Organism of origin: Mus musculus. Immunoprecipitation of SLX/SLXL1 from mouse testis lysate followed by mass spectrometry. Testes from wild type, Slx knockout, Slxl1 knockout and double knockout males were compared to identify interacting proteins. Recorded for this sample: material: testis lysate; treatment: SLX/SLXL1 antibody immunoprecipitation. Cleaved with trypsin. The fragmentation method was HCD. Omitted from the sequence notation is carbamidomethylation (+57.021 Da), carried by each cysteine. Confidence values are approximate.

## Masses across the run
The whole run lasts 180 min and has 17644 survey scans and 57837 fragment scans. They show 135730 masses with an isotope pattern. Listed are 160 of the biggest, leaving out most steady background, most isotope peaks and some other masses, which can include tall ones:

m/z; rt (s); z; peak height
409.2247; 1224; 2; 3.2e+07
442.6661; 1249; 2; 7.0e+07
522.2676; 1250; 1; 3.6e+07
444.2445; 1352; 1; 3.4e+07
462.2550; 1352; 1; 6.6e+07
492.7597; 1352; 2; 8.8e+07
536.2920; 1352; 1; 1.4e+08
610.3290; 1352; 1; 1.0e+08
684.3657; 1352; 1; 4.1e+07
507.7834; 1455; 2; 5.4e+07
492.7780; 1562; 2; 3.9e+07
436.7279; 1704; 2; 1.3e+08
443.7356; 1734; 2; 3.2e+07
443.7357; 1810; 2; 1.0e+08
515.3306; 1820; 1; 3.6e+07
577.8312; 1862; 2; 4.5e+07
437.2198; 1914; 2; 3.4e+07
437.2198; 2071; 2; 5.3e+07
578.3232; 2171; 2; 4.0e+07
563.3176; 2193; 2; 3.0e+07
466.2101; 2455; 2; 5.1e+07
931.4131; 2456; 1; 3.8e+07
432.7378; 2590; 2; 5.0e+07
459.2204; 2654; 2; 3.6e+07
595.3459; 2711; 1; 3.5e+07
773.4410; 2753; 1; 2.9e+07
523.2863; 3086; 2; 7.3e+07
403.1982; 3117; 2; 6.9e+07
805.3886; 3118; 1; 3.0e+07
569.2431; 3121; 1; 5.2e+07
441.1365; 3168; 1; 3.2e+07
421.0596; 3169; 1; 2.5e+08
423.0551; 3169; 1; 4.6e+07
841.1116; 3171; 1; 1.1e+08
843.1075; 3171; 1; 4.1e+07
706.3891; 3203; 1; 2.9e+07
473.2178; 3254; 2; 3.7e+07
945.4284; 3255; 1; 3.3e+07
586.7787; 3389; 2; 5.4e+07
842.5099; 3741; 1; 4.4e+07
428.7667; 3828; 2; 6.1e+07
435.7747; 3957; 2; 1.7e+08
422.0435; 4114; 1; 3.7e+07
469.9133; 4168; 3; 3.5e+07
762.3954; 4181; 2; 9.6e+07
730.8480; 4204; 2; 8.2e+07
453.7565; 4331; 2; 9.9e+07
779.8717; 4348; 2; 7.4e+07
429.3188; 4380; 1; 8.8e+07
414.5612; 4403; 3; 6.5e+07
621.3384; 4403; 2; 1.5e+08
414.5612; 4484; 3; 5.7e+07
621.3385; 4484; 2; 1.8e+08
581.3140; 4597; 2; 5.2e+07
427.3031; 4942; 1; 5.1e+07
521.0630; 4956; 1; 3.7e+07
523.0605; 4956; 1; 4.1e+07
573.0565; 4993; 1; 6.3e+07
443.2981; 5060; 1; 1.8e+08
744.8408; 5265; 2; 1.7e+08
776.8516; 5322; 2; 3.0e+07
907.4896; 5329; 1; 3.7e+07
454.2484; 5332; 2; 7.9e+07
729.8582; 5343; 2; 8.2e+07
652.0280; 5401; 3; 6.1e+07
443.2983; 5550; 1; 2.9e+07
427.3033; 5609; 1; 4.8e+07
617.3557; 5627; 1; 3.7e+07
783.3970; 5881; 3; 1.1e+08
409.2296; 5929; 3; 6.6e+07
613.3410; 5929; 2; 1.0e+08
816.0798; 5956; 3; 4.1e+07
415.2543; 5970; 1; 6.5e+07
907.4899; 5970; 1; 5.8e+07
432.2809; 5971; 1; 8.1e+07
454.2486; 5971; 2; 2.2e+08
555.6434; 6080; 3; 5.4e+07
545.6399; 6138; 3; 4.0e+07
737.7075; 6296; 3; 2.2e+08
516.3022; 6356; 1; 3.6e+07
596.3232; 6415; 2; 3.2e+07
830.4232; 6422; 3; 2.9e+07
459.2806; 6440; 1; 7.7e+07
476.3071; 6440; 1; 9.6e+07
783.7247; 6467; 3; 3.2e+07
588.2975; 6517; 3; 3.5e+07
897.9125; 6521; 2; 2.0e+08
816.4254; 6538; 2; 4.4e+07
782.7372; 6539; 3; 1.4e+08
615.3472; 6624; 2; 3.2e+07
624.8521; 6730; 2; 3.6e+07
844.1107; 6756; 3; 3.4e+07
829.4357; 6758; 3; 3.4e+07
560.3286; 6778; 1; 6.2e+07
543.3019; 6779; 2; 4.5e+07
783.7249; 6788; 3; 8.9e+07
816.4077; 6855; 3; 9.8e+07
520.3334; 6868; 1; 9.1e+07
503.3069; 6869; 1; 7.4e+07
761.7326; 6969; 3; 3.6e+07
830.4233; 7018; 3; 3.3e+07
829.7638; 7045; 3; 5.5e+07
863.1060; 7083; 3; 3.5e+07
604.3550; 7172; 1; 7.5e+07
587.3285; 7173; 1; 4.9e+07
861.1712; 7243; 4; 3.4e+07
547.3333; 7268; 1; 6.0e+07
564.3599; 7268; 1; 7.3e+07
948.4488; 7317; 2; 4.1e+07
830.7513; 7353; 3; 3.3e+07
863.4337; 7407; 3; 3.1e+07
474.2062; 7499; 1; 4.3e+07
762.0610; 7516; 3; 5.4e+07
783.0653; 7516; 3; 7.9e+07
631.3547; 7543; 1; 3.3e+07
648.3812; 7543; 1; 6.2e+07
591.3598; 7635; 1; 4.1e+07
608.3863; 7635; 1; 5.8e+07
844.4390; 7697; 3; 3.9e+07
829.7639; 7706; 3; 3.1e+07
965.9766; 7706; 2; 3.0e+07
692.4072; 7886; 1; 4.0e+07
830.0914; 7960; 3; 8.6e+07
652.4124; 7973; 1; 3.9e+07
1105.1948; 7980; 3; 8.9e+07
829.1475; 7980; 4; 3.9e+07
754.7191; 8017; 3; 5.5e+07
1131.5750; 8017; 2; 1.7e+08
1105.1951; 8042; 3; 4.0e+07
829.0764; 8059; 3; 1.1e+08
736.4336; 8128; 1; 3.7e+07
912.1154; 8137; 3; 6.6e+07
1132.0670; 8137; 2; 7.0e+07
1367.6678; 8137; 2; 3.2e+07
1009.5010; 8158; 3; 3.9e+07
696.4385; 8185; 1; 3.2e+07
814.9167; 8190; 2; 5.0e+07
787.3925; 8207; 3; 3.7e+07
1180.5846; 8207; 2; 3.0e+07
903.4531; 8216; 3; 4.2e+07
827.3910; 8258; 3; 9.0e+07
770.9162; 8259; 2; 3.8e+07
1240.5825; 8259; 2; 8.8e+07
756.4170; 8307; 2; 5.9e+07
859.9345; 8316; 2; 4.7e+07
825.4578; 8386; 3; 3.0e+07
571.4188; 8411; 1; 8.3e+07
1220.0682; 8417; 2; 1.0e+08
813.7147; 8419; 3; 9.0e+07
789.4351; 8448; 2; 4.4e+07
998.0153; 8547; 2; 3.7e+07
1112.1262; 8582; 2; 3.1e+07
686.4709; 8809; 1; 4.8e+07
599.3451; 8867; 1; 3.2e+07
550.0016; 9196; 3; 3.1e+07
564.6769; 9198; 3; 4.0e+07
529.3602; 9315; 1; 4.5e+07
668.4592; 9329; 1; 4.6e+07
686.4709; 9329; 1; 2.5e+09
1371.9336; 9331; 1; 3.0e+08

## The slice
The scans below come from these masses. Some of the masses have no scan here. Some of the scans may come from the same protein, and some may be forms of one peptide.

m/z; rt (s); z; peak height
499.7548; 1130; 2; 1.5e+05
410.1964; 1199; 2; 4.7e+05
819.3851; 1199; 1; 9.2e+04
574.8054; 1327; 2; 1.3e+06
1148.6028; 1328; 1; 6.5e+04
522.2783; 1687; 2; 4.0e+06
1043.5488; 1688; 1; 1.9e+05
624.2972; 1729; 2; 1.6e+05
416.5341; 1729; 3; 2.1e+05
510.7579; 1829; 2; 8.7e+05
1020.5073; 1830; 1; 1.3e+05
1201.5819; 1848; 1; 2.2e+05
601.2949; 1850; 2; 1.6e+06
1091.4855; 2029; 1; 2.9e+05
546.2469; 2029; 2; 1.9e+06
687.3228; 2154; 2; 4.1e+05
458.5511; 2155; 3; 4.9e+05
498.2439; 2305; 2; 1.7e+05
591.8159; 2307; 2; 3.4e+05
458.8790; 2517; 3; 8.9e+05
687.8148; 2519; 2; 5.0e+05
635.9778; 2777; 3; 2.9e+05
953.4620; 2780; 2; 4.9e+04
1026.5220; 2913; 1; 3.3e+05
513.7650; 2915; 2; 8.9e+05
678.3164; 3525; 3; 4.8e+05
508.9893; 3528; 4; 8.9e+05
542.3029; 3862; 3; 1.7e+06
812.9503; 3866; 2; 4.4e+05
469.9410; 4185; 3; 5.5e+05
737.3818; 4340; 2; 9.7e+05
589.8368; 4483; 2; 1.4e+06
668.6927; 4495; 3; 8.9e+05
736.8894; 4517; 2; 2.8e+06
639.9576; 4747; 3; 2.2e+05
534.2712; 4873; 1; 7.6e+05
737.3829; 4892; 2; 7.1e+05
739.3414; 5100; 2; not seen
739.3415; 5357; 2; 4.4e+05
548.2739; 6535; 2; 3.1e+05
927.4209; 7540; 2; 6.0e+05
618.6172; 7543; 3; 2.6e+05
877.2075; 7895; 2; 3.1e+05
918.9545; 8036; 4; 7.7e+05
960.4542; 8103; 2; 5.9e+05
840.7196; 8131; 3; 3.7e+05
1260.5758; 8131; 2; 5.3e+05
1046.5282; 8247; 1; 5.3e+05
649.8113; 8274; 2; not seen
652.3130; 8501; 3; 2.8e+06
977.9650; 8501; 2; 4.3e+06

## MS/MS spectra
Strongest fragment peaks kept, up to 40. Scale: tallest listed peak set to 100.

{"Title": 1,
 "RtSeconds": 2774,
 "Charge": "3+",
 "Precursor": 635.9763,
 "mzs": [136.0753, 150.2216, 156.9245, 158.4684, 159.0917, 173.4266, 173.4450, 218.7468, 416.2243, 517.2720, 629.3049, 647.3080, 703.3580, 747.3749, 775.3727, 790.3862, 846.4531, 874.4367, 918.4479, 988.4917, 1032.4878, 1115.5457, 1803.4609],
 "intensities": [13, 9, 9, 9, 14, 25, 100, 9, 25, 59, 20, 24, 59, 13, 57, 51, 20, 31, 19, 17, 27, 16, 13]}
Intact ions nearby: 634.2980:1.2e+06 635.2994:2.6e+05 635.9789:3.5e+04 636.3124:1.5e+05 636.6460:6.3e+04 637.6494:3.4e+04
Annotated peaks:
* 159.0917 = imm(W)
* 416.2243 = y4
* 517.2720 = y5
* 629.3049 = b6-H2O
* 647.3080 = b6
* 703.3580 = y6
* 747.3749 = a7
* 775.3727 = b7
* 790.3862 = y7
* 874.4367 = b8
* 918.4479 = y8
* 988.4917 = b9
* 1032.4878 = y9
Best hit: RSNSTTQVNQSWTGSPR (confidence 99%)
From: Centrosomal protein of 131 kDa (Cep131, Q62036)

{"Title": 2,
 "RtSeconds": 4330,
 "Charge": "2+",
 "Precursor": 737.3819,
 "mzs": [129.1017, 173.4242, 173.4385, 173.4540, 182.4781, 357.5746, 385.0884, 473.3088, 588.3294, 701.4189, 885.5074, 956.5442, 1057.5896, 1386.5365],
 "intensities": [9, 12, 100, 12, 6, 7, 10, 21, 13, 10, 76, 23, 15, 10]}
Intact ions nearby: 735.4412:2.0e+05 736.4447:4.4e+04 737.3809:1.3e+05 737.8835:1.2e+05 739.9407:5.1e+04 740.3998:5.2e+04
Annotated peaks:
* 129.1017 = y1-H2O
* 473.3088 = y4
* 588.3294 = y5
* 701.4189 = y6
* 885.5074 = y8
* 956.5442 = y9
* 1057.5896 = y10
Best hit: SSNQTAPSLN[Deamidated]NIVK (confidence 85%)
From: Centrosomal protein of 131 kDa (Cep131, Q62036)

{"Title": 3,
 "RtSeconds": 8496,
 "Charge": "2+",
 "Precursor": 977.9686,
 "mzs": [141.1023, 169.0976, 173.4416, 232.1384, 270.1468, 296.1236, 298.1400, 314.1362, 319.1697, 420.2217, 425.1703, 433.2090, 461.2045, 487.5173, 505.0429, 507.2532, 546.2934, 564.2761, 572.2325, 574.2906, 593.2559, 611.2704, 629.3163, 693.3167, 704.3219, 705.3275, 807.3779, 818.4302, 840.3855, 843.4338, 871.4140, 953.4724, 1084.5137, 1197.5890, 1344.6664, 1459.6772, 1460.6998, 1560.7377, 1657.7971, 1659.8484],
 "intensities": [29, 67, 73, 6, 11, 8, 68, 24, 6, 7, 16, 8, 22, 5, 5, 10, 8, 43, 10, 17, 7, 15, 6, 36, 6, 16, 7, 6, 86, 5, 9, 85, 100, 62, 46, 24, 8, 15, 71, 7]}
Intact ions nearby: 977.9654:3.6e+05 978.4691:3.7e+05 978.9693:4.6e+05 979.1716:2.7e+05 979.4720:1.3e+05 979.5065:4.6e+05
Annotated peaks:
* 141.1023 = a2
* 169.0976 = b2
* 232.1384 = y2
* 270.1468 = a3
* 296.1236 = internal PTD-H2O
* 298.1400 = b3
* 314.1362 = internal PTD
* 319.1697 = y3
* 420.2217 = y4
* 461.2045 = internal PTDF
* 507.2532 = y5
* 564.2761 = y6
* 574.2906 = internal PTDFL
* 593.2559 = b6-H2O
* 611.2704 = b6
* 693.3167 = y7
* 705.3275 = internal PTDFLM
* 840.3855 = y8
* 871.4140 = b8
* 953.4724 = y9
* 1084.5137 = y10
* 1197.5890 = y11
* 1344.6664 = y12
* 1459.6772 = y13
* 1560.7377 = y14
* 1657.7971 = y15
Best hit: PAEPTDFLMLFEGSTSGR (confidence 99%)
From: Centrosomal protein of 131 kDa (Cep131, Q62036)

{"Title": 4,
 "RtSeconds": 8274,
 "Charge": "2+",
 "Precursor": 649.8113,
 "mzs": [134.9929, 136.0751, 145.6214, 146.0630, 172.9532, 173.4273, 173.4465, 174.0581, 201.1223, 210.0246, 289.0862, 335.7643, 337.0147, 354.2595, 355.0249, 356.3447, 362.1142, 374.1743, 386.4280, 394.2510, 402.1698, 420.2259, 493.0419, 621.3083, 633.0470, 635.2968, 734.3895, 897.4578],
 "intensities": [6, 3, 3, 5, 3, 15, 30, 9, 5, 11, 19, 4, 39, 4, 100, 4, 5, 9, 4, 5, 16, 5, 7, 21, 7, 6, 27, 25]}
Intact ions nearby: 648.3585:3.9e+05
Annotated peaks:
* 136.0751 = imm(Y)
* 146.0630 = a1
* 174.0581 = b1
* 289.0862 = b2
* 362.1142 = internal SNC
* 374.1743 = a3
* 402.1698 = b3
* 420.2259 = y3
* 621.3083 = y5
* 734.3895 = y6
* 897.4578 = y7
Best hit: [Acetyl]-MDLYLSNCIK (confidence 99%)
From: Fibrous sheath-interacting protein 2-like (Fsip2l, A2AF73)

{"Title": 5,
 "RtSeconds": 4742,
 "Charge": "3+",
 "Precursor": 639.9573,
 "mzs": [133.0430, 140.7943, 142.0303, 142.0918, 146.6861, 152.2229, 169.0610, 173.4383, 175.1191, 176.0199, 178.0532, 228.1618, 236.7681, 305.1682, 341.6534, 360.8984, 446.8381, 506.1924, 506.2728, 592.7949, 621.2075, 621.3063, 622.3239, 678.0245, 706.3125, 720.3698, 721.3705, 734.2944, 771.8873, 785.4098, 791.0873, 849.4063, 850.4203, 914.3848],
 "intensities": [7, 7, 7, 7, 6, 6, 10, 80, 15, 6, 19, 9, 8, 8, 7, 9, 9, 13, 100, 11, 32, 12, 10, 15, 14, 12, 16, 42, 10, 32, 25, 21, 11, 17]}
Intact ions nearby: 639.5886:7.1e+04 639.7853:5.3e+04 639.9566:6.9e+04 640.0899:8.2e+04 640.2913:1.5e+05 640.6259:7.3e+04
Annotated peaks:
* 133.0430 = imm(C(cam))
* 175.1191 = y1
* 506.2728 = y4
* 592.7949 = y10++
* 621.2075 = b5
* 621.3063 = y5
* 720.3698 = y6
* 734.2944 = b6
* 849.4063 = y7
* 914.3848 = b8-H2O
Best hit: [Gln->pyro-Glu]-QPCHDIPTHEVDPSFR (confidence 90%)
From: Fibrous sheath-interacting protein 2-like (Fsip2l, A2AF73)

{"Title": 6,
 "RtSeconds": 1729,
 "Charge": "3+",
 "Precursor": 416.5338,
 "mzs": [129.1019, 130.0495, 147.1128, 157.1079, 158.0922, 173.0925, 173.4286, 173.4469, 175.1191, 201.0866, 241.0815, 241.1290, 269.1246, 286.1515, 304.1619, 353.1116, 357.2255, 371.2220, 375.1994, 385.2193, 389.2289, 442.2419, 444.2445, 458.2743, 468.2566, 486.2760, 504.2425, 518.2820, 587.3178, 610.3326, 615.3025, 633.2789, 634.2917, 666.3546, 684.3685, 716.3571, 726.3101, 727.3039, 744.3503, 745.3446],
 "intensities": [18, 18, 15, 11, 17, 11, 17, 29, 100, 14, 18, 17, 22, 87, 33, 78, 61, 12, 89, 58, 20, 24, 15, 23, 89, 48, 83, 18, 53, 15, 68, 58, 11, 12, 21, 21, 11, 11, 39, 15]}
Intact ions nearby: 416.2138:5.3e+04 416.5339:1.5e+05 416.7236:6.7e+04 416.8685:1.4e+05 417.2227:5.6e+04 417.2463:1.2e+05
Annotated peaks:
* 157.1079 = y1-H2O
* 158.0922 = y1-NH3
* 173.0925 = internal EA-CO
* 175.1191 = y1
* 201.0866 = internal EA
* 269.1246 = b2-NH3
* 286.1515 = b2
* 304.1619 = y2
* 357.2255 = a3
* 375.1994 = y3
* 385.2193 = b3
* 468.2566 = b4-H2O
* 504.2425 = y4
* 633.2789 = y5
* 716.3571 = a6
* 744.3503 = b6
Best hit: REVTEEEAER (confidence 99%)
From: Centrosomal protein of 131 kDa (Cep131, Q62036)

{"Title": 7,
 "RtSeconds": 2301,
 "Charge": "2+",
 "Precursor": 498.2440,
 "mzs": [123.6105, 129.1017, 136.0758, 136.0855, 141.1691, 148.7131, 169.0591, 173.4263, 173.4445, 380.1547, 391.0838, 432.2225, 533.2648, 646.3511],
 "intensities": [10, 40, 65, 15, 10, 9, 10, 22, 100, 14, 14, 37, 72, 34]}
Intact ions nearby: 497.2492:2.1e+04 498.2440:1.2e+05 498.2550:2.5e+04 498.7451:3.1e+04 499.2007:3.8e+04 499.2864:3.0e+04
Annotated peaks:
* 129.1017 = y1-H2O
* 136.0758 = imm(Y)
* 169.0591 = b2-H2O
* 432.2225 = y4
* 533.2648 = y5
* 646.3511 = y6
Best hit: EGYITGNNK (confidence 90%)
From: Fibrous sheath-interacting protein 2-like (Fsip2l, A2AF73)

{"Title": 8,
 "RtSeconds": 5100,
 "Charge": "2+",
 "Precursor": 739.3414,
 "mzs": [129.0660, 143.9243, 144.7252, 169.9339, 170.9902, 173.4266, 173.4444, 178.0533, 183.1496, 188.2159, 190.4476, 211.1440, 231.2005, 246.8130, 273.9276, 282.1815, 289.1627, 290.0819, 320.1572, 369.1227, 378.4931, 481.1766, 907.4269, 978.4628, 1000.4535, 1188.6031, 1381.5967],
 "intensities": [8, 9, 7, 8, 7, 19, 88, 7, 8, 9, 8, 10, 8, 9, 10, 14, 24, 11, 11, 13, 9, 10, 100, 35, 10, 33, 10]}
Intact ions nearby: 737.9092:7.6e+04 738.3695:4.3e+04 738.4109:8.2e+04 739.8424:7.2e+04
Annotated peaks:
* 183.1496 = internal PL-CO
* 211.1440 = internal PL
* 282.1815 = internal PLA
* 289.1627 = y2
* 290.0819 = b2
* 369.1227 = b3-H2O
* 907.4269 = y8
* 978.4628 = y9
* 1188.6031 = y11
Best hit: ECPLAPSFTAN[Deamidated]NR (confidence 85%)
From: Centrosomal protein of 131 kDa (Cep131, Q62036)

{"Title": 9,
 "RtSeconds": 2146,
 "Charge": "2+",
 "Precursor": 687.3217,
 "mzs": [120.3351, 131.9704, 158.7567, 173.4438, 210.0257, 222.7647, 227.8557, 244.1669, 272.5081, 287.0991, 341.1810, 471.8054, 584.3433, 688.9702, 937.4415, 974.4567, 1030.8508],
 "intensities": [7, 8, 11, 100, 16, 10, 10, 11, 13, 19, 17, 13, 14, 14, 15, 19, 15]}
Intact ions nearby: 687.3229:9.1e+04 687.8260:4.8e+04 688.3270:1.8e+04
Annotated peaks:
* 244.1669 = y2
* 287.0991 = b3
* 341.1810 = internal PDK
* 584.3433 = y5
* 974.4567 = y8
Best hit: NGDICETPDKPK (confidence 90%)
From: Survival motor neuron protein (Smn1, P97801)

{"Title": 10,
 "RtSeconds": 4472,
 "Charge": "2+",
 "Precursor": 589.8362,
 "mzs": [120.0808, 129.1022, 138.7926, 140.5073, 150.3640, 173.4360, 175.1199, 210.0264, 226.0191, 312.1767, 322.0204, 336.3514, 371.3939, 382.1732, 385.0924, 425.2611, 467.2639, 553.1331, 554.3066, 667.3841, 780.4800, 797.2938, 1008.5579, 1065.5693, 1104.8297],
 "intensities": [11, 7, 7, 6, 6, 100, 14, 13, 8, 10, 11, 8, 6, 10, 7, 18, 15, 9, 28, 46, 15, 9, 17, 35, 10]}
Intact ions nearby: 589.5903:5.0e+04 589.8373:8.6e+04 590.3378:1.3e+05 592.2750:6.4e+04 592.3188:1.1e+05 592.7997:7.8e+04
Annotated peaks:
* 175.1199 = y1
* 312.1767 = y2
* 382.1732 = b5-NH3
* 425.2611 = y3
* 467.2639 = y8-H2O++
* 554.3066 = y4
* 667.3841 = y5
* 780.4800 = y6
* 1008.5579 = y9
* 1065.5693 = y10
Best hit: LGGGNLLELHR (confidence 99%)
From: Centrosomal protein of 131 kDa (Cep131, Q62036)

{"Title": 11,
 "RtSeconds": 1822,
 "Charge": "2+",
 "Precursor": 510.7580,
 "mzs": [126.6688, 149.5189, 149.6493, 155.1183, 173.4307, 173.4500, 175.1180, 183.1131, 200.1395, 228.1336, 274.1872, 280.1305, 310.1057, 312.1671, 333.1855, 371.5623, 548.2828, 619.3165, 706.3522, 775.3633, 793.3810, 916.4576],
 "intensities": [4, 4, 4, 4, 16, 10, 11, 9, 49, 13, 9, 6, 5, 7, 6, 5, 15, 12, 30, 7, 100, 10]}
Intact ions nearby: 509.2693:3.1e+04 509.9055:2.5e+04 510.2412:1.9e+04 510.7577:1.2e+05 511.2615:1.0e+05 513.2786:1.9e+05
Annotated peaks:
* 175.1180 = y1
* 200.1395 = a2
* 228.1336 = b2
* 333.1855 = y3
* 548.2828 = y5
* 619.3165 = y6
* 706.3522 = y7
* 775.3633 = b8
* 793.3810 = y8
Best hit: NLSSASQSAR (confidence 99%)
From: Centrosomal protein of 131 kDa (Cep131, Q62036)

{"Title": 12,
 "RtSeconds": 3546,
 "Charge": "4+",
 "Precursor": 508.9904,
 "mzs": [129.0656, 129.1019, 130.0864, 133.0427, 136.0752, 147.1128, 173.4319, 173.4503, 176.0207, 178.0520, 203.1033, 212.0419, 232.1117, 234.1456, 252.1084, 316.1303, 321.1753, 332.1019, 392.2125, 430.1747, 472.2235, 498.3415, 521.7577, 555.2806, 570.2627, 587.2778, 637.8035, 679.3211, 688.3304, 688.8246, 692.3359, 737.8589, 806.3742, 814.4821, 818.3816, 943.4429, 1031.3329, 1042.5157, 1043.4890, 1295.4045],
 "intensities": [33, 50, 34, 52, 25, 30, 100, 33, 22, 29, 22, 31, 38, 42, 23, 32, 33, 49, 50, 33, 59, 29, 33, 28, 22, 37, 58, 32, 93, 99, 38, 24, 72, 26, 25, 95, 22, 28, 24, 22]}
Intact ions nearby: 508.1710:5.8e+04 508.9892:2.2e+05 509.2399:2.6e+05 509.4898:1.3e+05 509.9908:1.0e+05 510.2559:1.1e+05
Annotated peaks:
* 129.0656 = b2
* 129.1019 = y1-H2O
* 130.0864 = y1-NH3
* 133.0427 = imm(C(cam))
* 136.0752 = imm(Y)
* 147.1128 = y1
* 203.1033 = internal TT
* 234.1456 = y2
* 252.1084 = internal HN
* 321.1753 = y3
* 332.1019 = internal GNC
* 392.2125 = y4
* 472.2235 = y8++
* 521.7577 = y9++
* 555.2806 = y5
* 587.2778 = y10++
* 637.8035 = y11++
* 679.3211 = y12-H2O++
* 688.3304 = y12++
* 692.3359 = y6
* 737.8589 = y13++
* 806.3742 = y7
* 943.4429 = y8
* 1042.5157 = y9
Best hit: GAVGNCVTTMVHNHYASSK (confidence 99%)
From: Centrosomal protein of 131 kDa (Cep131, Q62036)

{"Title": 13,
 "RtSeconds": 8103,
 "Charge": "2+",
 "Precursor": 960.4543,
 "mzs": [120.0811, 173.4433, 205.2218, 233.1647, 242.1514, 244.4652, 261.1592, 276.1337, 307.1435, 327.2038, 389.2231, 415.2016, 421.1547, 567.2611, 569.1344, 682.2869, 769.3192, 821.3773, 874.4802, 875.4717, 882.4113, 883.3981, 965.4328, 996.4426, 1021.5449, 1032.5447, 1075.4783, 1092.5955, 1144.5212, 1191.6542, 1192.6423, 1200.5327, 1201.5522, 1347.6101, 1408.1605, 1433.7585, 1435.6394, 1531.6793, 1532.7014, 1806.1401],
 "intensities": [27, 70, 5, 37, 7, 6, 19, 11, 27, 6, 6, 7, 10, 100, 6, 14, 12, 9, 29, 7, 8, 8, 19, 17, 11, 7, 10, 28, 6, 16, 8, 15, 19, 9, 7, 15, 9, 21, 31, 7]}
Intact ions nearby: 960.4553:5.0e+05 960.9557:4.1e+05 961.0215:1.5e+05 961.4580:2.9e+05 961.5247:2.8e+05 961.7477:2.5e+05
Annotated peaks:
* 120.0811 = imm(F)
* 233.1647 = a2
* 261.1592 = b2
* 276.1337 = internal FQ
* 307.1435 = y2
* 389.2231 = b3
* 421.1547 = internal PYC
* 567.2611 = y4
* 682.2869 = y5
* 769.3192 = y6
* 821.3773 = y14-H2O++
* 882.4113 = y7
* 996.4426 = y8
* 1200.5327 = y10
* 1347.6101 = y11
* 1531.6793 = y13
Best hit: LFQPSFGFNLSDPYCK (confidence 99%)
From: Fibrous sheath-interacting protein 2-like (Fsip2l, A2AF73)

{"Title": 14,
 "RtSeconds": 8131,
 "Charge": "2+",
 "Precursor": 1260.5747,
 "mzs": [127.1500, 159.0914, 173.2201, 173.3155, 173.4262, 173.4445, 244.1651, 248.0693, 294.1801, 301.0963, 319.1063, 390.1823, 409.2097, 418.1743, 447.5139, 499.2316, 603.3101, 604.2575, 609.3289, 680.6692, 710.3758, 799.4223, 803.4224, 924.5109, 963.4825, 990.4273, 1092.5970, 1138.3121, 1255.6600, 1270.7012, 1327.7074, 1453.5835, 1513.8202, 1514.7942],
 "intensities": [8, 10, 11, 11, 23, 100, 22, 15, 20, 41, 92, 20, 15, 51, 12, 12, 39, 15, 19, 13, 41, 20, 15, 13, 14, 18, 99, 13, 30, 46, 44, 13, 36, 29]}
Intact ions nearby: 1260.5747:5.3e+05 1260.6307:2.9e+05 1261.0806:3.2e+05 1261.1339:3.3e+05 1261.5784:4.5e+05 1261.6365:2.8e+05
Annotated peaks:
* 159.0914 = imm(W)
* 248.0693 = b2
* 294.1801 = y2
* 301.0963 = b3-H2O
* 319.1063 = b3
* 390.1823 = a4
* 409.2097 = y3
* 418.1743 = b4
* 604.2575 = b5
* 609.3289 = y5
* 710.3758 = y6
* 924.5109 = y8
* 1092.5970 = y10
* 1255.6600 = y11
Best hit: CSAVWSEDGCIYPATITSIDFK (confidence 99%)
From: Survival motor neuron protein (Smn1, P97801)

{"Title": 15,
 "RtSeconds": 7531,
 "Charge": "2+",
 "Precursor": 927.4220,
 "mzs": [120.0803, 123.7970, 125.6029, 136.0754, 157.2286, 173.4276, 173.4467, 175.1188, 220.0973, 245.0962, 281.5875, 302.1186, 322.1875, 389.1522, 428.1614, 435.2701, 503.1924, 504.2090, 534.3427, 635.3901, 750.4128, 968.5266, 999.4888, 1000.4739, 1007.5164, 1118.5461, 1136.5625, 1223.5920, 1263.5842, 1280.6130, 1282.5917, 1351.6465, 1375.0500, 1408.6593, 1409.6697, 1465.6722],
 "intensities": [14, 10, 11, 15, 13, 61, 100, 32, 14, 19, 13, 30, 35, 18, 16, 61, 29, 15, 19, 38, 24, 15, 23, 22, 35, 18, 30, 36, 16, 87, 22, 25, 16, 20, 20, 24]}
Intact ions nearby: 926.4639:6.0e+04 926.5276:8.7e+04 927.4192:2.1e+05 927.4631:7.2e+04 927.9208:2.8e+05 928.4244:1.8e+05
Annotated peaks:
* 120.0803 = imm(F)
* 175.1188 = y1
* 245.0962 = b2
* 302.1186 = b3
* 322.1875 = y2
* 389.1522 = b4
* 428.1614 = b5-H2O
* 435.2701 = y3
* 503.1924 = b6
* 534.3427 = y4
* 635.3901 = y5
* 750.4128 = y6
* 1007.5164 = y8
* 1118.5461 = y9-H2O
* 1136.5625 = y9
* 1223.5920 = y10
* 1263.5842 = y11-NH3
* 1280.6130 = y11
* 1351.6465 = y12
* 1408.6593 = y13
* 1409.6697 = y13 iso1
* 1465.6722 = y14
Best hit: [Acetyl]-AMGSGGAGSEQEDTVLFR (confidence 99%)
From: Survival motor neuron protein (Smn1, P97801)

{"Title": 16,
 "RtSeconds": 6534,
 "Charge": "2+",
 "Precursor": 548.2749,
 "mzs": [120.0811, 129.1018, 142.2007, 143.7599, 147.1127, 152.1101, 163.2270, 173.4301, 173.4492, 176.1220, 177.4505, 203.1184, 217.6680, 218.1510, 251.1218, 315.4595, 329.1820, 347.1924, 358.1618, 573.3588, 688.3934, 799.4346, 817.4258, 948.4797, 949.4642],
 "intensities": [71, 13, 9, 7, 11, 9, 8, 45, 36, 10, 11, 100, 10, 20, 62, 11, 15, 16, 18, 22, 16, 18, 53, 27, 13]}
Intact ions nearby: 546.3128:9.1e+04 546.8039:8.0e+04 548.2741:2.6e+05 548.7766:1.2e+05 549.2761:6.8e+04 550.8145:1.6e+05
Annotated peaks:
* 120.0811 = imm(F)
* 129.1018 = y1-H2O
* 147.1127 = y1
* 218.1510 = y2
* 251.1218 = a2
* 329.1820 = y3-H2O
* 347.1924 = y3
* 358.1618 = internal EDL
* 573.3588 = y5
* 688.3934 = y6
* 799.4346 = y7-H2O
* 817.4258 = y7
* 948.4797 = y8
Best hit: FMEDLLEAK (confidence 99%)
From: Fibrous sheath-interacting protein 2-like (Fsip2l, A2AF73)

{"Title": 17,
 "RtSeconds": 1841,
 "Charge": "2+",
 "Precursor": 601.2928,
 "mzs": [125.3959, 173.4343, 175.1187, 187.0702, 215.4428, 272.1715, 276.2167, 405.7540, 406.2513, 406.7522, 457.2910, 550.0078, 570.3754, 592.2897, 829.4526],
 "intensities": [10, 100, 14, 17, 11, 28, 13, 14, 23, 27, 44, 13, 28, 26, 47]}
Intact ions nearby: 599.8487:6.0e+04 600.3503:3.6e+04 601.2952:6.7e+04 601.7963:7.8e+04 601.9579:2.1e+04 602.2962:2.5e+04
Annotated peaks:
* 175.1187 = y1
* 187.0702 = b2
* 272.1715 = y2
* 457.2910 = y4
* 570.3754 = y5
* 592.2897 = parent-H2O++
* 829.4526 = y8
Best hit: EGGEGSDLGKPR (confidence 99%)
From: Centrosomal protein of 131 kDa (Cep131, Q62036)

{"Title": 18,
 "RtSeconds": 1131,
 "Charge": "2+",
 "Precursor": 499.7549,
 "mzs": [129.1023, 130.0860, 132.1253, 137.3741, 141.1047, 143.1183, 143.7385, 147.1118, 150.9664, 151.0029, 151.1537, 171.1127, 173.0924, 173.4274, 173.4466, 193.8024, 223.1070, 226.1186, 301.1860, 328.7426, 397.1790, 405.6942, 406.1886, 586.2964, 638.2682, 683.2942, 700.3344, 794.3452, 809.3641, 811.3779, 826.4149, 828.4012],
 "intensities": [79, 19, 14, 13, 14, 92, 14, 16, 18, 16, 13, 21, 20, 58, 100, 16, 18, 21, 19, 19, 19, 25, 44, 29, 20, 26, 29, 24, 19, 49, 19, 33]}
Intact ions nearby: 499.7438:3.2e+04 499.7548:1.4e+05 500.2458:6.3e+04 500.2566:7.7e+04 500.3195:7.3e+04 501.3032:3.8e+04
Annotated peaks:
* 129.1023 = y1-H2O
* 130.0860 = y1-NH3
* 143.1183 = a2
* 147.1118 = y1
* 171.1127 = b2
* 405.6942 = y7-H2O++
* 406.1886 = y7-NH3++
* 586.2964 = y5
* 700.3344 = y6
* 811.3779 = y7-NH3
* 828.4012 = y7
Best hit: GIQNTSNHK (confidence 85%)
From: Fibrous sheath-interacting protein 2-like (Fsip2l, A2AF73)

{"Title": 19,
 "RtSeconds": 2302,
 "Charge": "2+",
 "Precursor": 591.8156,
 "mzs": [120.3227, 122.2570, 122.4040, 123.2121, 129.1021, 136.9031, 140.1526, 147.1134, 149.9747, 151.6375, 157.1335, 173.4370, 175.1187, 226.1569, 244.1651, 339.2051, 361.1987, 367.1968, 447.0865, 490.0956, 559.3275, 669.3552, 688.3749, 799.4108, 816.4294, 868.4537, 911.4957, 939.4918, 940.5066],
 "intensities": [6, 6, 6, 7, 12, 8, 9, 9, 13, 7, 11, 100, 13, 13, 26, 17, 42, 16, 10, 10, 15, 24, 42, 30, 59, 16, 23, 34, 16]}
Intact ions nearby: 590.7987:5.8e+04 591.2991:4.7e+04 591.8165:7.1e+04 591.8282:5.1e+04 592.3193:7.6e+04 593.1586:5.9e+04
Annotated peaks:
* 175.1187 = y1
* 367.1968 = b4
* 559.3275 = y4
* 688.3749 = y5
* 799.4108 = y6-NH3
* 816.4294 = y6
* 911.4957 = y7-H2O
Best hit: [Gln->pyro-Glu]-QAAIQEQQKR (confidence 90%)
From: a variant or close relative of Centrosomal protein of 131 kDa (Cep131, Q62036)

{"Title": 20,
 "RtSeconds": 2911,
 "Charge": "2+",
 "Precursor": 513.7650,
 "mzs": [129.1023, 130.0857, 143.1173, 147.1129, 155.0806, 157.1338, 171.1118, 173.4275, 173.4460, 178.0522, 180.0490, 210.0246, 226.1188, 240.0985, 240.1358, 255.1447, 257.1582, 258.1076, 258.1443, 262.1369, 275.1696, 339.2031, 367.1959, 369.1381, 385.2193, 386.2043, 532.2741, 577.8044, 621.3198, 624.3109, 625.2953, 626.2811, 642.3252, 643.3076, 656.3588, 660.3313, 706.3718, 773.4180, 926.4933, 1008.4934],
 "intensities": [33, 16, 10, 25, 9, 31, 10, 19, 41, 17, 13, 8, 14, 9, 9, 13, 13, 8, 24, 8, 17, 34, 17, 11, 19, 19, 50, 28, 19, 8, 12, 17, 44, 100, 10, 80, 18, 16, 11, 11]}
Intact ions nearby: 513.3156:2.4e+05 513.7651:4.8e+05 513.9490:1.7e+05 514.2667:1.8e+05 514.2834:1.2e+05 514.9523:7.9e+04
Against scan 19, the neutral mass is about 156.10 Da lighter. Recurring here: that scan's b4. Shifted by that mass: scan 19's y5 to 532.2741 (y4 here), y6 to 660.3313 (y5 here).
Annotated peaks:
* 129.1023 = y1-H2O
* 130.0857 = y1-NH3
* 147.1129 = y1
* 155.0806 = a2
* 226.1188 = a3
* 240.0985 = internal QE-H2O
* 258.1076 = internal QE
* 258.1443 = y2-NH3
* 275.1696 = y2
* 339.2031 = a4
* 367.1959 = b4
* 385.2193 = y3-H2O
* 386.2043 = y3-NH3
* 532.2741 = y4
* 624.3109 = b6
* 642.3252 = y5-H2O
* 643.3076 = y5-NH3
* 660.3313 = y5
* 773.4180 = y6
Best hit: [Gln->pyro-Glu]-QAAIQEQQK (confidence 99%)
From: a variant or close relative of Centrosomal protein of 131 kDa (Cep131, Q62036)

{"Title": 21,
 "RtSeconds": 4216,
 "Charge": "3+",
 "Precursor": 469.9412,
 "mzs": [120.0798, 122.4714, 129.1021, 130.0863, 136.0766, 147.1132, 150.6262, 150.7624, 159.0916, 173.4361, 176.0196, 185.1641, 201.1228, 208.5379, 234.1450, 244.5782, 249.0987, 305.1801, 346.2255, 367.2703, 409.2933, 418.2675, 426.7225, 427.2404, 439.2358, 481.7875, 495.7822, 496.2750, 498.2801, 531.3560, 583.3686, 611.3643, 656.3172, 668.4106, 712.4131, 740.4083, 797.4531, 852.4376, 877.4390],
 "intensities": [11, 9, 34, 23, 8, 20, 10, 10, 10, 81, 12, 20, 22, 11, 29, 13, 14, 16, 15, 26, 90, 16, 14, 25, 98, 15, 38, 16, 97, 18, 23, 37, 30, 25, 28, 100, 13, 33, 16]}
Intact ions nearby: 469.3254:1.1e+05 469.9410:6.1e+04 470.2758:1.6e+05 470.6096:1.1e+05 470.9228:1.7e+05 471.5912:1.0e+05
Annotated peaks:
* 129.1021 = y1-H2O
* 130.0863 = y1-NH3
* 147.1132 = y1
* 201.1228 = y4-NH3++
* 234.1450 = y2
* 305.1801 = y3
* 418.2675 = y4
* 427.2404 = b5
* 439.2358 = b9++
* 495.7822 = b10++
* 498.2801 = b6
* 531.3560 = y5
* 583.3686 = a7
* 611.3643 = b7
* 668.4106 = y6
* 712.4131 = a8
* 740.4083 = b8
* 797.4531 = y7
Best hit: RAGAAALEHLLASK (confidence 99%)
From: Centrosomal protein of 131 kDa (Cep131, Q62036)

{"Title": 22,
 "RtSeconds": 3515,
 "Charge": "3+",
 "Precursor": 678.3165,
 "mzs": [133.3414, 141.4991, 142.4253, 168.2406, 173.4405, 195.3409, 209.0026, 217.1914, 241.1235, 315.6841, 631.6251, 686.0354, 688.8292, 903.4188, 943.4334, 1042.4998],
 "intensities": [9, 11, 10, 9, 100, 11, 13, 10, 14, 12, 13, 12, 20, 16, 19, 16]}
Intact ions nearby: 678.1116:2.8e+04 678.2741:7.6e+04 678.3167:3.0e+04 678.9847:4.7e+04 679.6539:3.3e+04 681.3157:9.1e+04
Annotated peaks:
* 903.4188 = y16++
* 943.4334 = y8
* 1042.4998 = y9
Best hit: GAVGNCVTTMVHNHYASSK (confidence 60%)
From: Centrosomal protein of 131 kDa (Cep131, Q62036), if the peptide is right

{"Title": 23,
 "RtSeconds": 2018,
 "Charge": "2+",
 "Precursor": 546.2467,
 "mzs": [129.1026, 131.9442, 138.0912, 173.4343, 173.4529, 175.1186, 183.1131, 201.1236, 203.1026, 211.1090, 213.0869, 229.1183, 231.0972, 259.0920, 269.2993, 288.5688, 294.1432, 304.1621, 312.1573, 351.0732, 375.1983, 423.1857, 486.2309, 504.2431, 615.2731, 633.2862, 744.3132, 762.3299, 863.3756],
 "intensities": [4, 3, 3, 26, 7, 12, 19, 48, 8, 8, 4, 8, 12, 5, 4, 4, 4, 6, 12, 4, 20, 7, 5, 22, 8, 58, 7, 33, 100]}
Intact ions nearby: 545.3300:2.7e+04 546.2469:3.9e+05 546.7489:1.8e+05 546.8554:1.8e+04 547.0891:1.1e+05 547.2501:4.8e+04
Against scan 6, this peptide measures about 156.10 Da lighter. Shared peaks include that scan's y1, y2, y3, y4 and y5. Shifted by that mass: scan 6's b3 to 229.1183 (b2 here).
Annotated peaks:
* 175.1186 = y1
* 201.1236 = a2
* 203.1026 = internal TE-CO
* 211.1090 = b2-H2O
* 213.0869 = internal TE-H2O
* 229.1183 = b2
* 231.0972 = internal TE
* 259.0920 = internal EE
* 304.1621 = y2
* 312.1573 = b3-H2O
* 375.1983 = y3
* 423.1857 = y7-H2O++
* 486.2309 = y4-H2O
* 504.2431 = y4
* 615.2731 = y5-H2O
* 633.2862 = y5
* 744.3132 = y6-H2O
* 762.3299 = y6
* 863.3756 = y7
Best hit: EVTEEEAER (confidence 99%)
From: Centrosomal protein of 131 kDa (Cep131, Q62036)

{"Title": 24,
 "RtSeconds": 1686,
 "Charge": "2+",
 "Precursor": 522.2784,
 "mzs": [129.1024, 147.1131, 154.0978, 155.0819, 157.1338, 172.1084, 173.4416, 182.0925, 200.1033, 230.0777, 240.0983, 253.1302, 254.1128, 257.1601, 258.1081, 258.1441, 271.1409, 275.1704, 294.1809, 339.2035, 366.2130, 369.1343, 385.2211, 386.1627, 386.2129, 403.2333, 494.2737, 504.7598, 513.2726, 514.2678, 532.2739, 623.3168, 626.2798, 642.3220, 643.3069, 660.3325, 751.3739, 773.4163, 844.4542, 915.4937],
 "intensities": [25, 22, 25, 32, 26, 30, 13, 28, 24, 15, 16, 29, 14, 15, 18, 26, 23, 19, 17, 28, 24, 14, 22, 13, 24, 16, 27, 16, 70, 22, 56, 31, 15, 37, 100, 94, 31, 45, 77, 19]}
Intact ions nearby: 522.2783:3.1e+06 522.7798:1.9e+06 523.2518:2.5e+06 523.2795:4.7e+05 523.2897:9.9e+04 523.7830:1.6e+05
Against scan 20, this peptide measures about 17.03 Da heavier. Recurring here: that scan's y1, y2, y4, y5 and y6.
Annotated peaks:
* 129.1024 = y1-H2O
* 147.1131 = y1
* 172.1084 = a2
* 182.0925 = b2-H2O
* 200.1033 = b2
* 240.0983 = internal QE-H2O
* 253.1302 = b3-H2O
* 254.1128 = b3-NH3
* 257.1601 = y2-H2O
* 258.1081 = internal QE
* 258.1441 = y2-NH3
* 271.1409 = b3
* 275.1704 = y2
* 366.2130 = b4-H2O
* 385.2211 = y3-H2O
* 403.2333 = y3
* 494.2737 = b5-H2O
* 513.2726 = parent-H2O++
* 514.2678 = y4-H2O
* 532.2739 = y4
* 623.3168 = b6-H2O
* 642.3220 = y5-H2O
* 643.3069 = y5-NH3
* 660.3325 = y5
* 751.3739 = b7-H2O
* 773.4163 = y6
* 844.4542 = y7
* 915.4937 = y8
Best hit: QAAIQEQQK (confidence 99%)
From: a variant or close relative of Centrosomal protein of 131 kDa (Cep131, Q62036)

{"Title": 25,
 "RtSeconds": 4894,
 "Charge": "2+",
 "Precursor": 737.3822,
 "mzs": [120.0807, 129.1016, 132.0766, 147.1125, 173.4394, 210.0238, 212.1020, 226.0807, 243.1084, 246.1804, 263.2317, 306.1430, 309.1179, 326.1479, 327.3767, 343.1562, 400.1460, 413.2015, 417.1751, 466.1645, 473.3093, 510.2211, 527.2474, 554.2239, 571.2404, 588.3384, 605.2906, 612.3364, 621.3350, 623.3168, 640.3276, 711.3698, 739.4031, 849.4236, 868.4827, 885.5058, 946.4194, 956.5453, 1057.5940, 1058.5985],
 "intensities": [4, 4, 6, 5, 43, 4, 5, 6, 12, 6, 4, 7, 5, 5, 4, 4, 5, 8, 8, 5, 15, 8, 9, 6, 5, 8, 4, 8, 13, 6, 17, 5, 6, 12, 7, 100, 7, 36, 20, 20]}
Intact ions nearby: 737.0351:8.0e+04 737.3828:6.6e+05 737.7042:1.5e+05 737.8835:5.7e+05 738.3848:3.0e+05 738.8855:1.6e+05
Same precursor as scan 2, but 9 min later. Shared peaks include scan 2's y4, y5, y8, y9 and y10.
Annotated peaks:
* 129.1016 = y1-H2O
* 147.1125 = y1
* 243.1084 = internal NQ
* 246.1804 = y2
* 400.1460 = b4-NH3
* 413.2015 = internal PSLN[Deamidated]
* 417.1751 = b4
* 473.3093 = y4
* 527.2474 = internal PSLN[Deamidated]N
* 588.3384 = y5
* 640.3276 = internal PSLN[Deamidated]NI
* 868.4827 = y8-NH3
* 885.5058 = y8
* 956.5453 = y9
* 1057.5940 = y10
* 1058.5985 = y10 iso1
Best hit: SSNQTAPSLN[Deamidated]NIVK (confidence 98%)
From: Centrosomal protein of 131 kDa (Cep131, Q62036)

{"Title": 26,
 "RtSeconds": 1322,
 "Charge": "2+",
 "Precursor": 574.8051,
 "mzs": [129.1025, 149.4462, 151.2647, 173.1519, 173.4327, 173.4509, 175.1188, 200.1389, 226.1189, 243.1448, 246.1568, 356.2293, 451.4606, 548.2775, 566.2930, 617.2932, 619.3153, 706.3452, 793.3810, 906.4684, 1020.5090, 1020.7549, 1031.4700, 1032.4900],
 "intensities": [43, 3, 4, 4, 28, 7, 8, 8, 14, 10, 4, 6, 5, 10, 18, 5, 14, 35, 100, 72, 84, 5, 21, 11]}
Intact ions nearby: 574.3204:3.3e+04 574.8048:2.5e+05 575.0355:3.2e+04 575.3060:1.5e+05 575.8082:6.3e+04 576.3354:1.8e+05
Compared with scan 11, this peptide measures about 128.09 Da heavier. Recurring here: that scan's y1, y5, y6, y7 and y8. Shifted by that mass: scan 11's b2 to 356.2293 (b3 here).
Annotated peaks:
* 175.1188 = y1
* 226.1189 = b2-NH3
* 243.1448 = b2
* 246.1568 = y2
* 356.2293 = b3
* 548.2775 = y5
* 566.2930 = parent-NH3++
* 619.3153 = y6
* 706.3452 = y7
* 793.3810 = y8
* 906.4684 = y9
* 1020.5090 = y10
Best hit: KNLSSASQSAR (confidence 99%)
From: Centrosomal protein of 131 kDa (Cep131, Q62036)

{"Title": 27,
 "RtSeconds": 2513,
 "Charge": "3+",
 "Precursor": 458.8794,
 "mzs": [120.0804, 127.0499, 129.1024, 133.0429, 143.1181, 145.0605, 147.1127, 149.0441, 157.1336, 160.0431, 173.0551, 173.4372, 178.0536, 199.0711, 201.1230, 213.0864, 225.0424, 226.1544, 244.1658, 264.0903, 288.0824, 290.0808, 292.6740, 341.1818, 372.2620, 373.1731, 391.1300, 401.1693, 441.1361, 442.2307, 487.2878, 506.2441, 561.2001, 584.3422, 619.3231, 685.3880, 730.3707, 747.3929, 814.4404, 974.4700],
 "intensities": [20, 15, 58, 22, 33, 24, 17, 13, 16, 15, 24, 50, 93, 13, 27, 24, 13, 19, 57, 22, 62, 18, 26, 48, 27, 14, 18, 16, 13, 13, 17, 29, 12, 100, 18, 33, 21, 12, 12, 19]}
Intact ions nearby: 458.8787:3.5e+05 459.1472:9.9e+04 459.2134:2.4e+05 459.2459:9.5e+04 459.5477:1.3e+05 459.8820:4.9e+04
Relative to scan 9, the neutral mass is about 0.99 Da heavier. The peaks in common include that scan's y2, y5 and y8. Shifted by that mass: that scan's b3 to 288.0824.
Annotated peaks:
* 129.1024 = y1-H2O
* 133.0429 = imm(C(cam))
* 145.0605 = a2
* 147.1127 = y1
* 173.0551 = b2
* 213.0864 = internal PD
* 226.1544 = y2-H2O
* 244.1658 = y2
* 288.0824 = b3
* 290.0808 = internal CE
* 292.6740 = y5++
* 341.1818 = internal PDK
* 372.2620 = y3
* 373.1731 = a4
* 391.1300 = internal CET
* 401.1693 = b4
* 442.2307 = internal TPDK
* 487.2878 = y4
* 561.2001 = b5
* 584.3422 = y5
* 685.3880 = y6
* 814.4404 = y7
* 974.4700 = y8
Best hit: N[Deamidated]GDICETPDKPK (confidence 98%)
From: Survival motor neuron protein (Smn1, P97801)

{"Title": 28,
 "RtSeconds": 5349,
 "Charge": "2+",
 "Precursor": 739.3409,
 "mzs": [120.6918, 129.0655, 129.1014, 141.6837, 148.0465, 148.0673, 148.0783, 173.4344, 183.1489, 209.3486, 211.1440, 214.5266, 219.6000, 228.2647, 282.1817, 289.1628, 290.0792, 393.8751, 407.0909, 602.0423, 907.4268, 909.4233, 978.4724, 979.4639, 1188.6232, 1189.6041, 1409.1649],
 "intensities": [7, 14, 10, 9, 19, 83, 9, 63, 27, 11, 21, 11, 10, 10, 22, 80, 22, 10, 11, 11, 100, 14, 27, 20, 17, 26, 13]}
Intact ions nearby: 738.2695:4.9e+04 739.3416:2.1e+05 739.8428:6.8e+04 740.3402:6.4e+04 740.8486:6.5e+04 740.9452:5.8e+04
The same precursor as scan 8, but 4 min later. Shared peaks include that scan's b2, y2, y8, y9 and y11.
Annotated peaks:
* 282.1817 = internal PLA
* 289.1628 = y2
* 290.0792 = b2
* 907.4268 = y8
* 978.4724 = y9
* 1188.6232 = y11
Best hit: ECPLAPSFTAN[Deamidated]NR (confidence 75%)
From: Centrosomal protein of 131 kDa (Cep131, Q62036), if the peptide is right

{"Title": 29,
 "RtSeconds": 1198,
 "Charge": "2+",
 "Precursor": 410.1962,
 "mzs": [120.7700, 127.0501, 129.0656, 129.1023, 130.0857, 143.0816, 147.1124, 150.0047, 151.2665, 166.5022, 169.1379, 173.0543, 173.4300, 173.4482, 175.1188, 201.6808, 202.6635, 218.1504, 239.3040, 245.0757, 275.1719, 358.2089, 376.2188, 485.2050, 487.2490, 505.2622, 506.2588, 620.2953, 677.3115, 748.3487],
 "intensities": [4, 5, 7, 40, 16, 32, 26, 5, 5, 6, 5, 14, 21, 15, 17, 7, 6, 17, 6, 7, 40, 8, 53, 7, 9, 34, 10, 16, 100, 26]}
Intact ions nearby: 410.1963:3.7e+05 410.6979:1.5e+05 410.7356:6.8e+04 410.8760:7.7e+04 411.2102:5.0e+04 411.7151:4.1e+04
Annotated peaks:
* 129.0656 = internal AG
* 129.1023 = y1-H2O
* 130.0857 = y1-NH3
* 143.0816 = b2
* 147.1124 = y1
* 173.0543 = internal GD
* 218.1504 = y2
* 245.0757 = internal DE
* 275.1719 = y3
* 358.2089 = y4-H2O
* 376.2188 = y4
* 487.2490 = y5-H2O
* 505.2622 = y5
* 620.2953 = y6
* 677.3115 = y7
* 748.3487 = y8
Best hit: AAGDETGAK (confidence 99%)
From: Small ribosomal subunit protein eS1 (Rps3a, P97351)

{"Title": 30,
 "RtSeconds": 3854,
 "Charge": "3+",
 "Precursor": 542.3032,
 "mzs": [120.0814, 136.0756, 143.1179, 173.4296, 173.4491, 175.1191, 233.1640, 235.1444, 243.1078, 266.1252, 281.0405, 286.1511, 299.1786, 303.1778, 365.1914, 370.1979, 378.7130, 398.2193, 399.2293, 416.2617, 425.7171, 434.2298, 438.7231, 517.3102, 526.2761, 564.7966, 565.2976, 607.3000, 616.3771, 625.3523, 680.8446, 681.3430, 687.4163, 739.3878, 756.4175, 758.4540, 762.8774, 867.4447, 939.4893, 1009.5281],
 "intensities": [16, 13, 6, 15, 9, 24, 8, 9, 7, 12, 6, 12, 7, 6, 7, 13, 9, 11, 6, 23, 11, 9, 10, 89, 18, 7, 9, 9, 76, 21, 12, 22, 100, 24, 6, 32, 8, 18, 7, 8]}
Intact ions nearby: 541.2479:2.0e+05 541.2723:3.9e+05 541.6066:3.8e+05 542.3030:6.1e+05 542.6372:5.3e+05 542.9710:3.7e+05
Annotated peaks:
* 120.0814 = imm(F)
* 175.1191 = y1
* 233.1640 = a2
* 243.1078 = internal NQ
* 266.1252 = internal HQ
* 286.1511 = y2-NH3
* 303.1778 = y2
* 365.1914 = internal HQV
* 370.1979 = b6++
* 398.2193 = b3
* 416.2617 = y3
* 425.7171 = b7-NH3++
* 434.2298 = b7++
* 517.3102 = y4
* 526.2761 = b4
* 616.3771 = y5
* 625.3523 = b5
* 687.4163 = y6
* 739.3878 = b6
* 758.4540 = y7
* 867.4447 = b7
* 1009.5281 = b9
Best hit: FIHQVNQAAVTIQR (confidence 99%)
From: Centrosomal protein of 131 kDa (Cep131, Q62036)

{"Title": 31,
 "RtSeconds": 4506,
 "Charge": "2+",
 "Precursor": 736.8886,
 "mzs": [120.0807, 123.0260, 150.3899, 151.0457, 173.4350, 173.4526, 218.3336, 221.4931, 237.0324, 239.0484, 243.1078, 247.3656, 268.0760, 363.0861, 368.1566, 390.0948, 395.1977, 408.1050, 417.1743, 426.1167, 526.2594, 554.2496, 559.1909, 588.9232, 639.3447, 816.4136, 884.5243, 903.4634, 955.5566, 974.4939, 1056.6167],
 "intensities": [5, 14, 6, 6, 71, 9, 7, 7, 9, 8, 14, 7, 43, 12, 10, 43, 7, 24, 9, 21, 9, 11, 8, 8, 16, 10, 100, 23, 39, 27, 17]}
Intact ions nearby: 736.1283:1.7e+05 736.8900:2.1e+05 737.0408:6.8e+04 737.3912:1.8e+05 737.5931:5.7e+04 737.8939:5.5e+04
Compared with scan 2, the neutral mass is about 0.99 Da lighter. Shifted by that mass: that scan's y8 to 884.5243, y9 to 955.5566, y10 to 1056.6167.
Annotated peaks:
* 417.1743 = b4
* 526.2594 = internal PSLNN
* 639.3447 = internal PSLNNI
* 884.5243 = y8
* 955.5566 = y9
* 1056.6167 = y10
Best hit: SSNQTAPSLNNIVK (confidence 60%)
From: Centrosomal protein of 131 kDa (Cep131, Q62036), if the peptide is right

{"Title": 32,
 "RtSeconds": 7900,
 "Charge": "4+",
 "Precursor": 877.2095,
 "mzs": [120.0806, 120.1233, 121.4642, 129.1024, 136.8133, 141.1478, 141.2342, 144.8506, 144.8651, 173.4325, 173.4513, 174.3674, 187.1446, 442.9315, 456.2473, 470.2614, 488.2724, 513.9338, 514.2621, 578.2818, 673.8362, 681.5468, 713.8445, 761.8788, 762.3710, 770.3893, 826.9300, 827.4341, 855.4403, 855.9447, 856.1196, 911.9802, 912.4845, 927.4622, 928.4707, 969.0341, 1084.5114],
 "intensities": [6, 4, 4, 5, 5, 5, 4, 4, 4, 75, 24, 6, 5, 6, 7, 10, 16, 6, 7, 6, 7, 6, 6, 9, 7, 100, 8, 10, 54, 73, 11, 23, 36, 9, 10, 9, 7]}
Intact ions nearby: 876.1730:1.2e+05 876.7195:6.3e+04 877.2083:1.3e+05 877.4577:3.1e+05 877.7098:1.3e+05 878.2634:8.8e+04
Annotated peaks:
* 187.1446 = a2
* 470.2614 = b5-H2O
* 488.2724 = b5
* 513.9338 = y15+++
* 761.8788 = y15-NH3++
* 770.3893 = y15++
* 826.9300 = y16++
* 827.4341 = y16++ iso1
* 855.4403 = y17++
* 855.9447 = y17++ iso1
* 911.9802 = y18++
* 912.4845 = y18++ iso1
* 1084.5114 = b11
Best hit: TITATPEGSPEAVDLSLIGLPPPMSQRPGSASATR as its M+1 isotope (confidence 60%)
From: Centrosomal protein of 131 kDa (Cep131, Q62036), if the peptide is right

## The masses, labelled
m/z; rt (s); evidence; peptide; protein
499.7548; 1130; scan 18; GIQNTSNHK; Fsip2l
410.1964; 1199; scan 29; AAGDETGAK; Rps3a
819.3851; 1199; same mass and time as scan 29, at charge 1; AAGDETGAK; Rps3a
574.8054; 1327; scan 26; KNLSSASQSAR; Cep131
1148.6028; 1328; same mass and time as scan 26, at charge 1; KNLSSASQSAR; Cep131
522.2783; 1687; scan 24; QAAIQEQQK; a variant or close relative of Cep131
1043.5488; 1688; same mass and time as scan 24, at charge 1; QAAIQEQQK; a variant or close relative of Cep131
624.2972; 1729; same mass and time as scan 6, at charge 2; REVTEEEAER; Cep131
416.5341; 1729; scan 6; REVTEEEAER; Cep131
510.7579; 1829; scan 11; NLSSASQSAR; Cep131
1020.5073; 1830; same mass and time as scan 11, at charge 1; NLSSASQSAR; Cep131
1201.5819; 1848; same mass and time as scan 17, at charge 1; EGGEGSDLGKPR; Cep131
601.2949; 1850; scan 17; EGGEGSDLGKPR; Cep131
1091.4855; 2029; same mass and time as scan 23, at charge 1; EVTEEEAER; Cep131
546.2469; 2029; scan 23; EVTEEEAER; Cep131
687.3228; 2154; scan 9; NGDICETPDKPK; Smn1
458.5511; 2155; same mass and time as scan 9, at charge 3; NGDICETPDKPK; Smn1
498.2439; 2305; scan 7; EGYITGNNK; Fsip2l
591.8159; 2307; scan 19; [Gln->pyro-Glu]-QAAIQEQQKR; a variant or close relative of Cep131
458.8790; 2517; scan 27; N[Deamidated]GDICETPDKPK; Smn1
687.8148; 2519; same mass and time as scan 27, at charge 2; N[Deamidated]GDICETPDKPK; Smn1
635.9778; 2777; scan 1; RSNSTTQVNQSWTGSPR; Cep131
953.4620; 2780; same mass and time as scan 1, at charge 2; RSNSTTQVNQSWTGSPR; Cep131
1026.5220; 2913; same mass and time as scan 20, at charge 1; [Gln->pyro-Glu]-QAAIQEQQK; a variant or close relative of Cep131
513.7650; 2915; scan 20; [Gln->pyro-Glu]-QAAIQEQQK; a variant or close relative of Cep131
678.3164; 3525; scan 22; GAVGNCVTTMVHNHYASSK (uncertain); Cep131, if the peptide is right
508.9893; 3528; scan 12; GAVGNCVTTMVHNHYASSK; Cep131
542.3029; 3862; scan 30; FIHQVNQAAVTIQR; Cep131
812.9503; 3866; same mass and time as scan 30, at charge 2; FIHQVNQAAVTIQR; Cep131
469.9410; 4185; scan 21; RAGAAALEHLLASK; Cep131
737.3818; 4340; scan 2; SSNQTAPSLN[Deamidated]NIVK; Cep131
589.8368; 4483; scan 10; LGGGNLLELHR; Cep131
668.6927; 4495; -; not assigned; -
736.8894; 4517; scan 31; SSNQTAPSLNNIVK (uncertain); Cep131, if the peptide is right
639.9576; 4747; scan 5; [Gln->pyro-Glu]-QPCHDIPTHEVDPSFR; Fsip2l
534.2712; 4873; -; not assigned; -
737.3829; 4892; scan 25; SSNQTAPSLN[Deamidated]NIVK; Cep131
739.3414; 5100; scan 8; ECPLAPSFTAN[Deamidated]NR; Cep131
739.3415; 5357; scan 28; ECPLAPSFTAN[Deamidated]NR (uncertain); Cep131, if the peptide is right
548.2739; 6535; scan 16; FMEDLLEAK; Fsip2l
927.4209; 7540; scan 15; [Acetyl]-AMGSGGAGSEQEDTVLFR; Smn1
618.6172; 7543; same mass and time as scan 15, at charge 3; [Acetyl]-AMGSGGAGSEQEDTVLFR; Smn1
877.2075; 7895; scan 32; TITATPEGSPEAVDLSLIGLPPPMSQRPGSASATR as its M+1 isotope (uncertain); Cep131, if the peptide is right
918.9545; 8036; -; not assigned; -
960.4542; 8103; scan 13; LFQPSFGFNLSDPYCK; Fsip2l
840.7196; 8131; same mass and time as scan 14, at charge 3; CSAVWSEDGCIYPATITSIDFK; Smn1
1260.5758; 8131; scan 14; CSAVWSEDGCIYPATITSIDFK; Smn1
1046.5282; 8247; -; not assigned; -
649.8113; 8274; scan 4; [Acetyl]-MDLYLSNCIK; Fsip2l
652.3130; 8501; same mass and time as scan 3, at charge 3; PAEPTDFLMLFEGSTSGR; Cep131
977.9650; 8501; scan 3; PAEPTDFLMLFEGSTSGR; Cep131

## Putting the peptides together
- Scans 1, 2, 3, 6, 8, 10, 11, 12, 17, 19, 20, 21, 23, 24, 25, 26 and 30: 15 peptides of Centrosomal protein of 131 kDa (Cep131, Q62036) or of its close relatives. Scans 22, 28, 31 and 32 may belong here too.
- Scans 4, 5, 7, 13, 16 and 18: 6 peptides of Fibrous sheath-interacting protein 2-like (Fsip2l, A2AF73). These scans cover residues 1-10, 76-91, 121-129, 463-471, 593-601 and 632-647 of its 655 residues.
- Scans 9, 14, 15 and 27: 3 peptides of Survival motor neuron protein (Smn1, P97801). These scans cover residues 2-19, 53-64 and 95-116 of its 288 residues.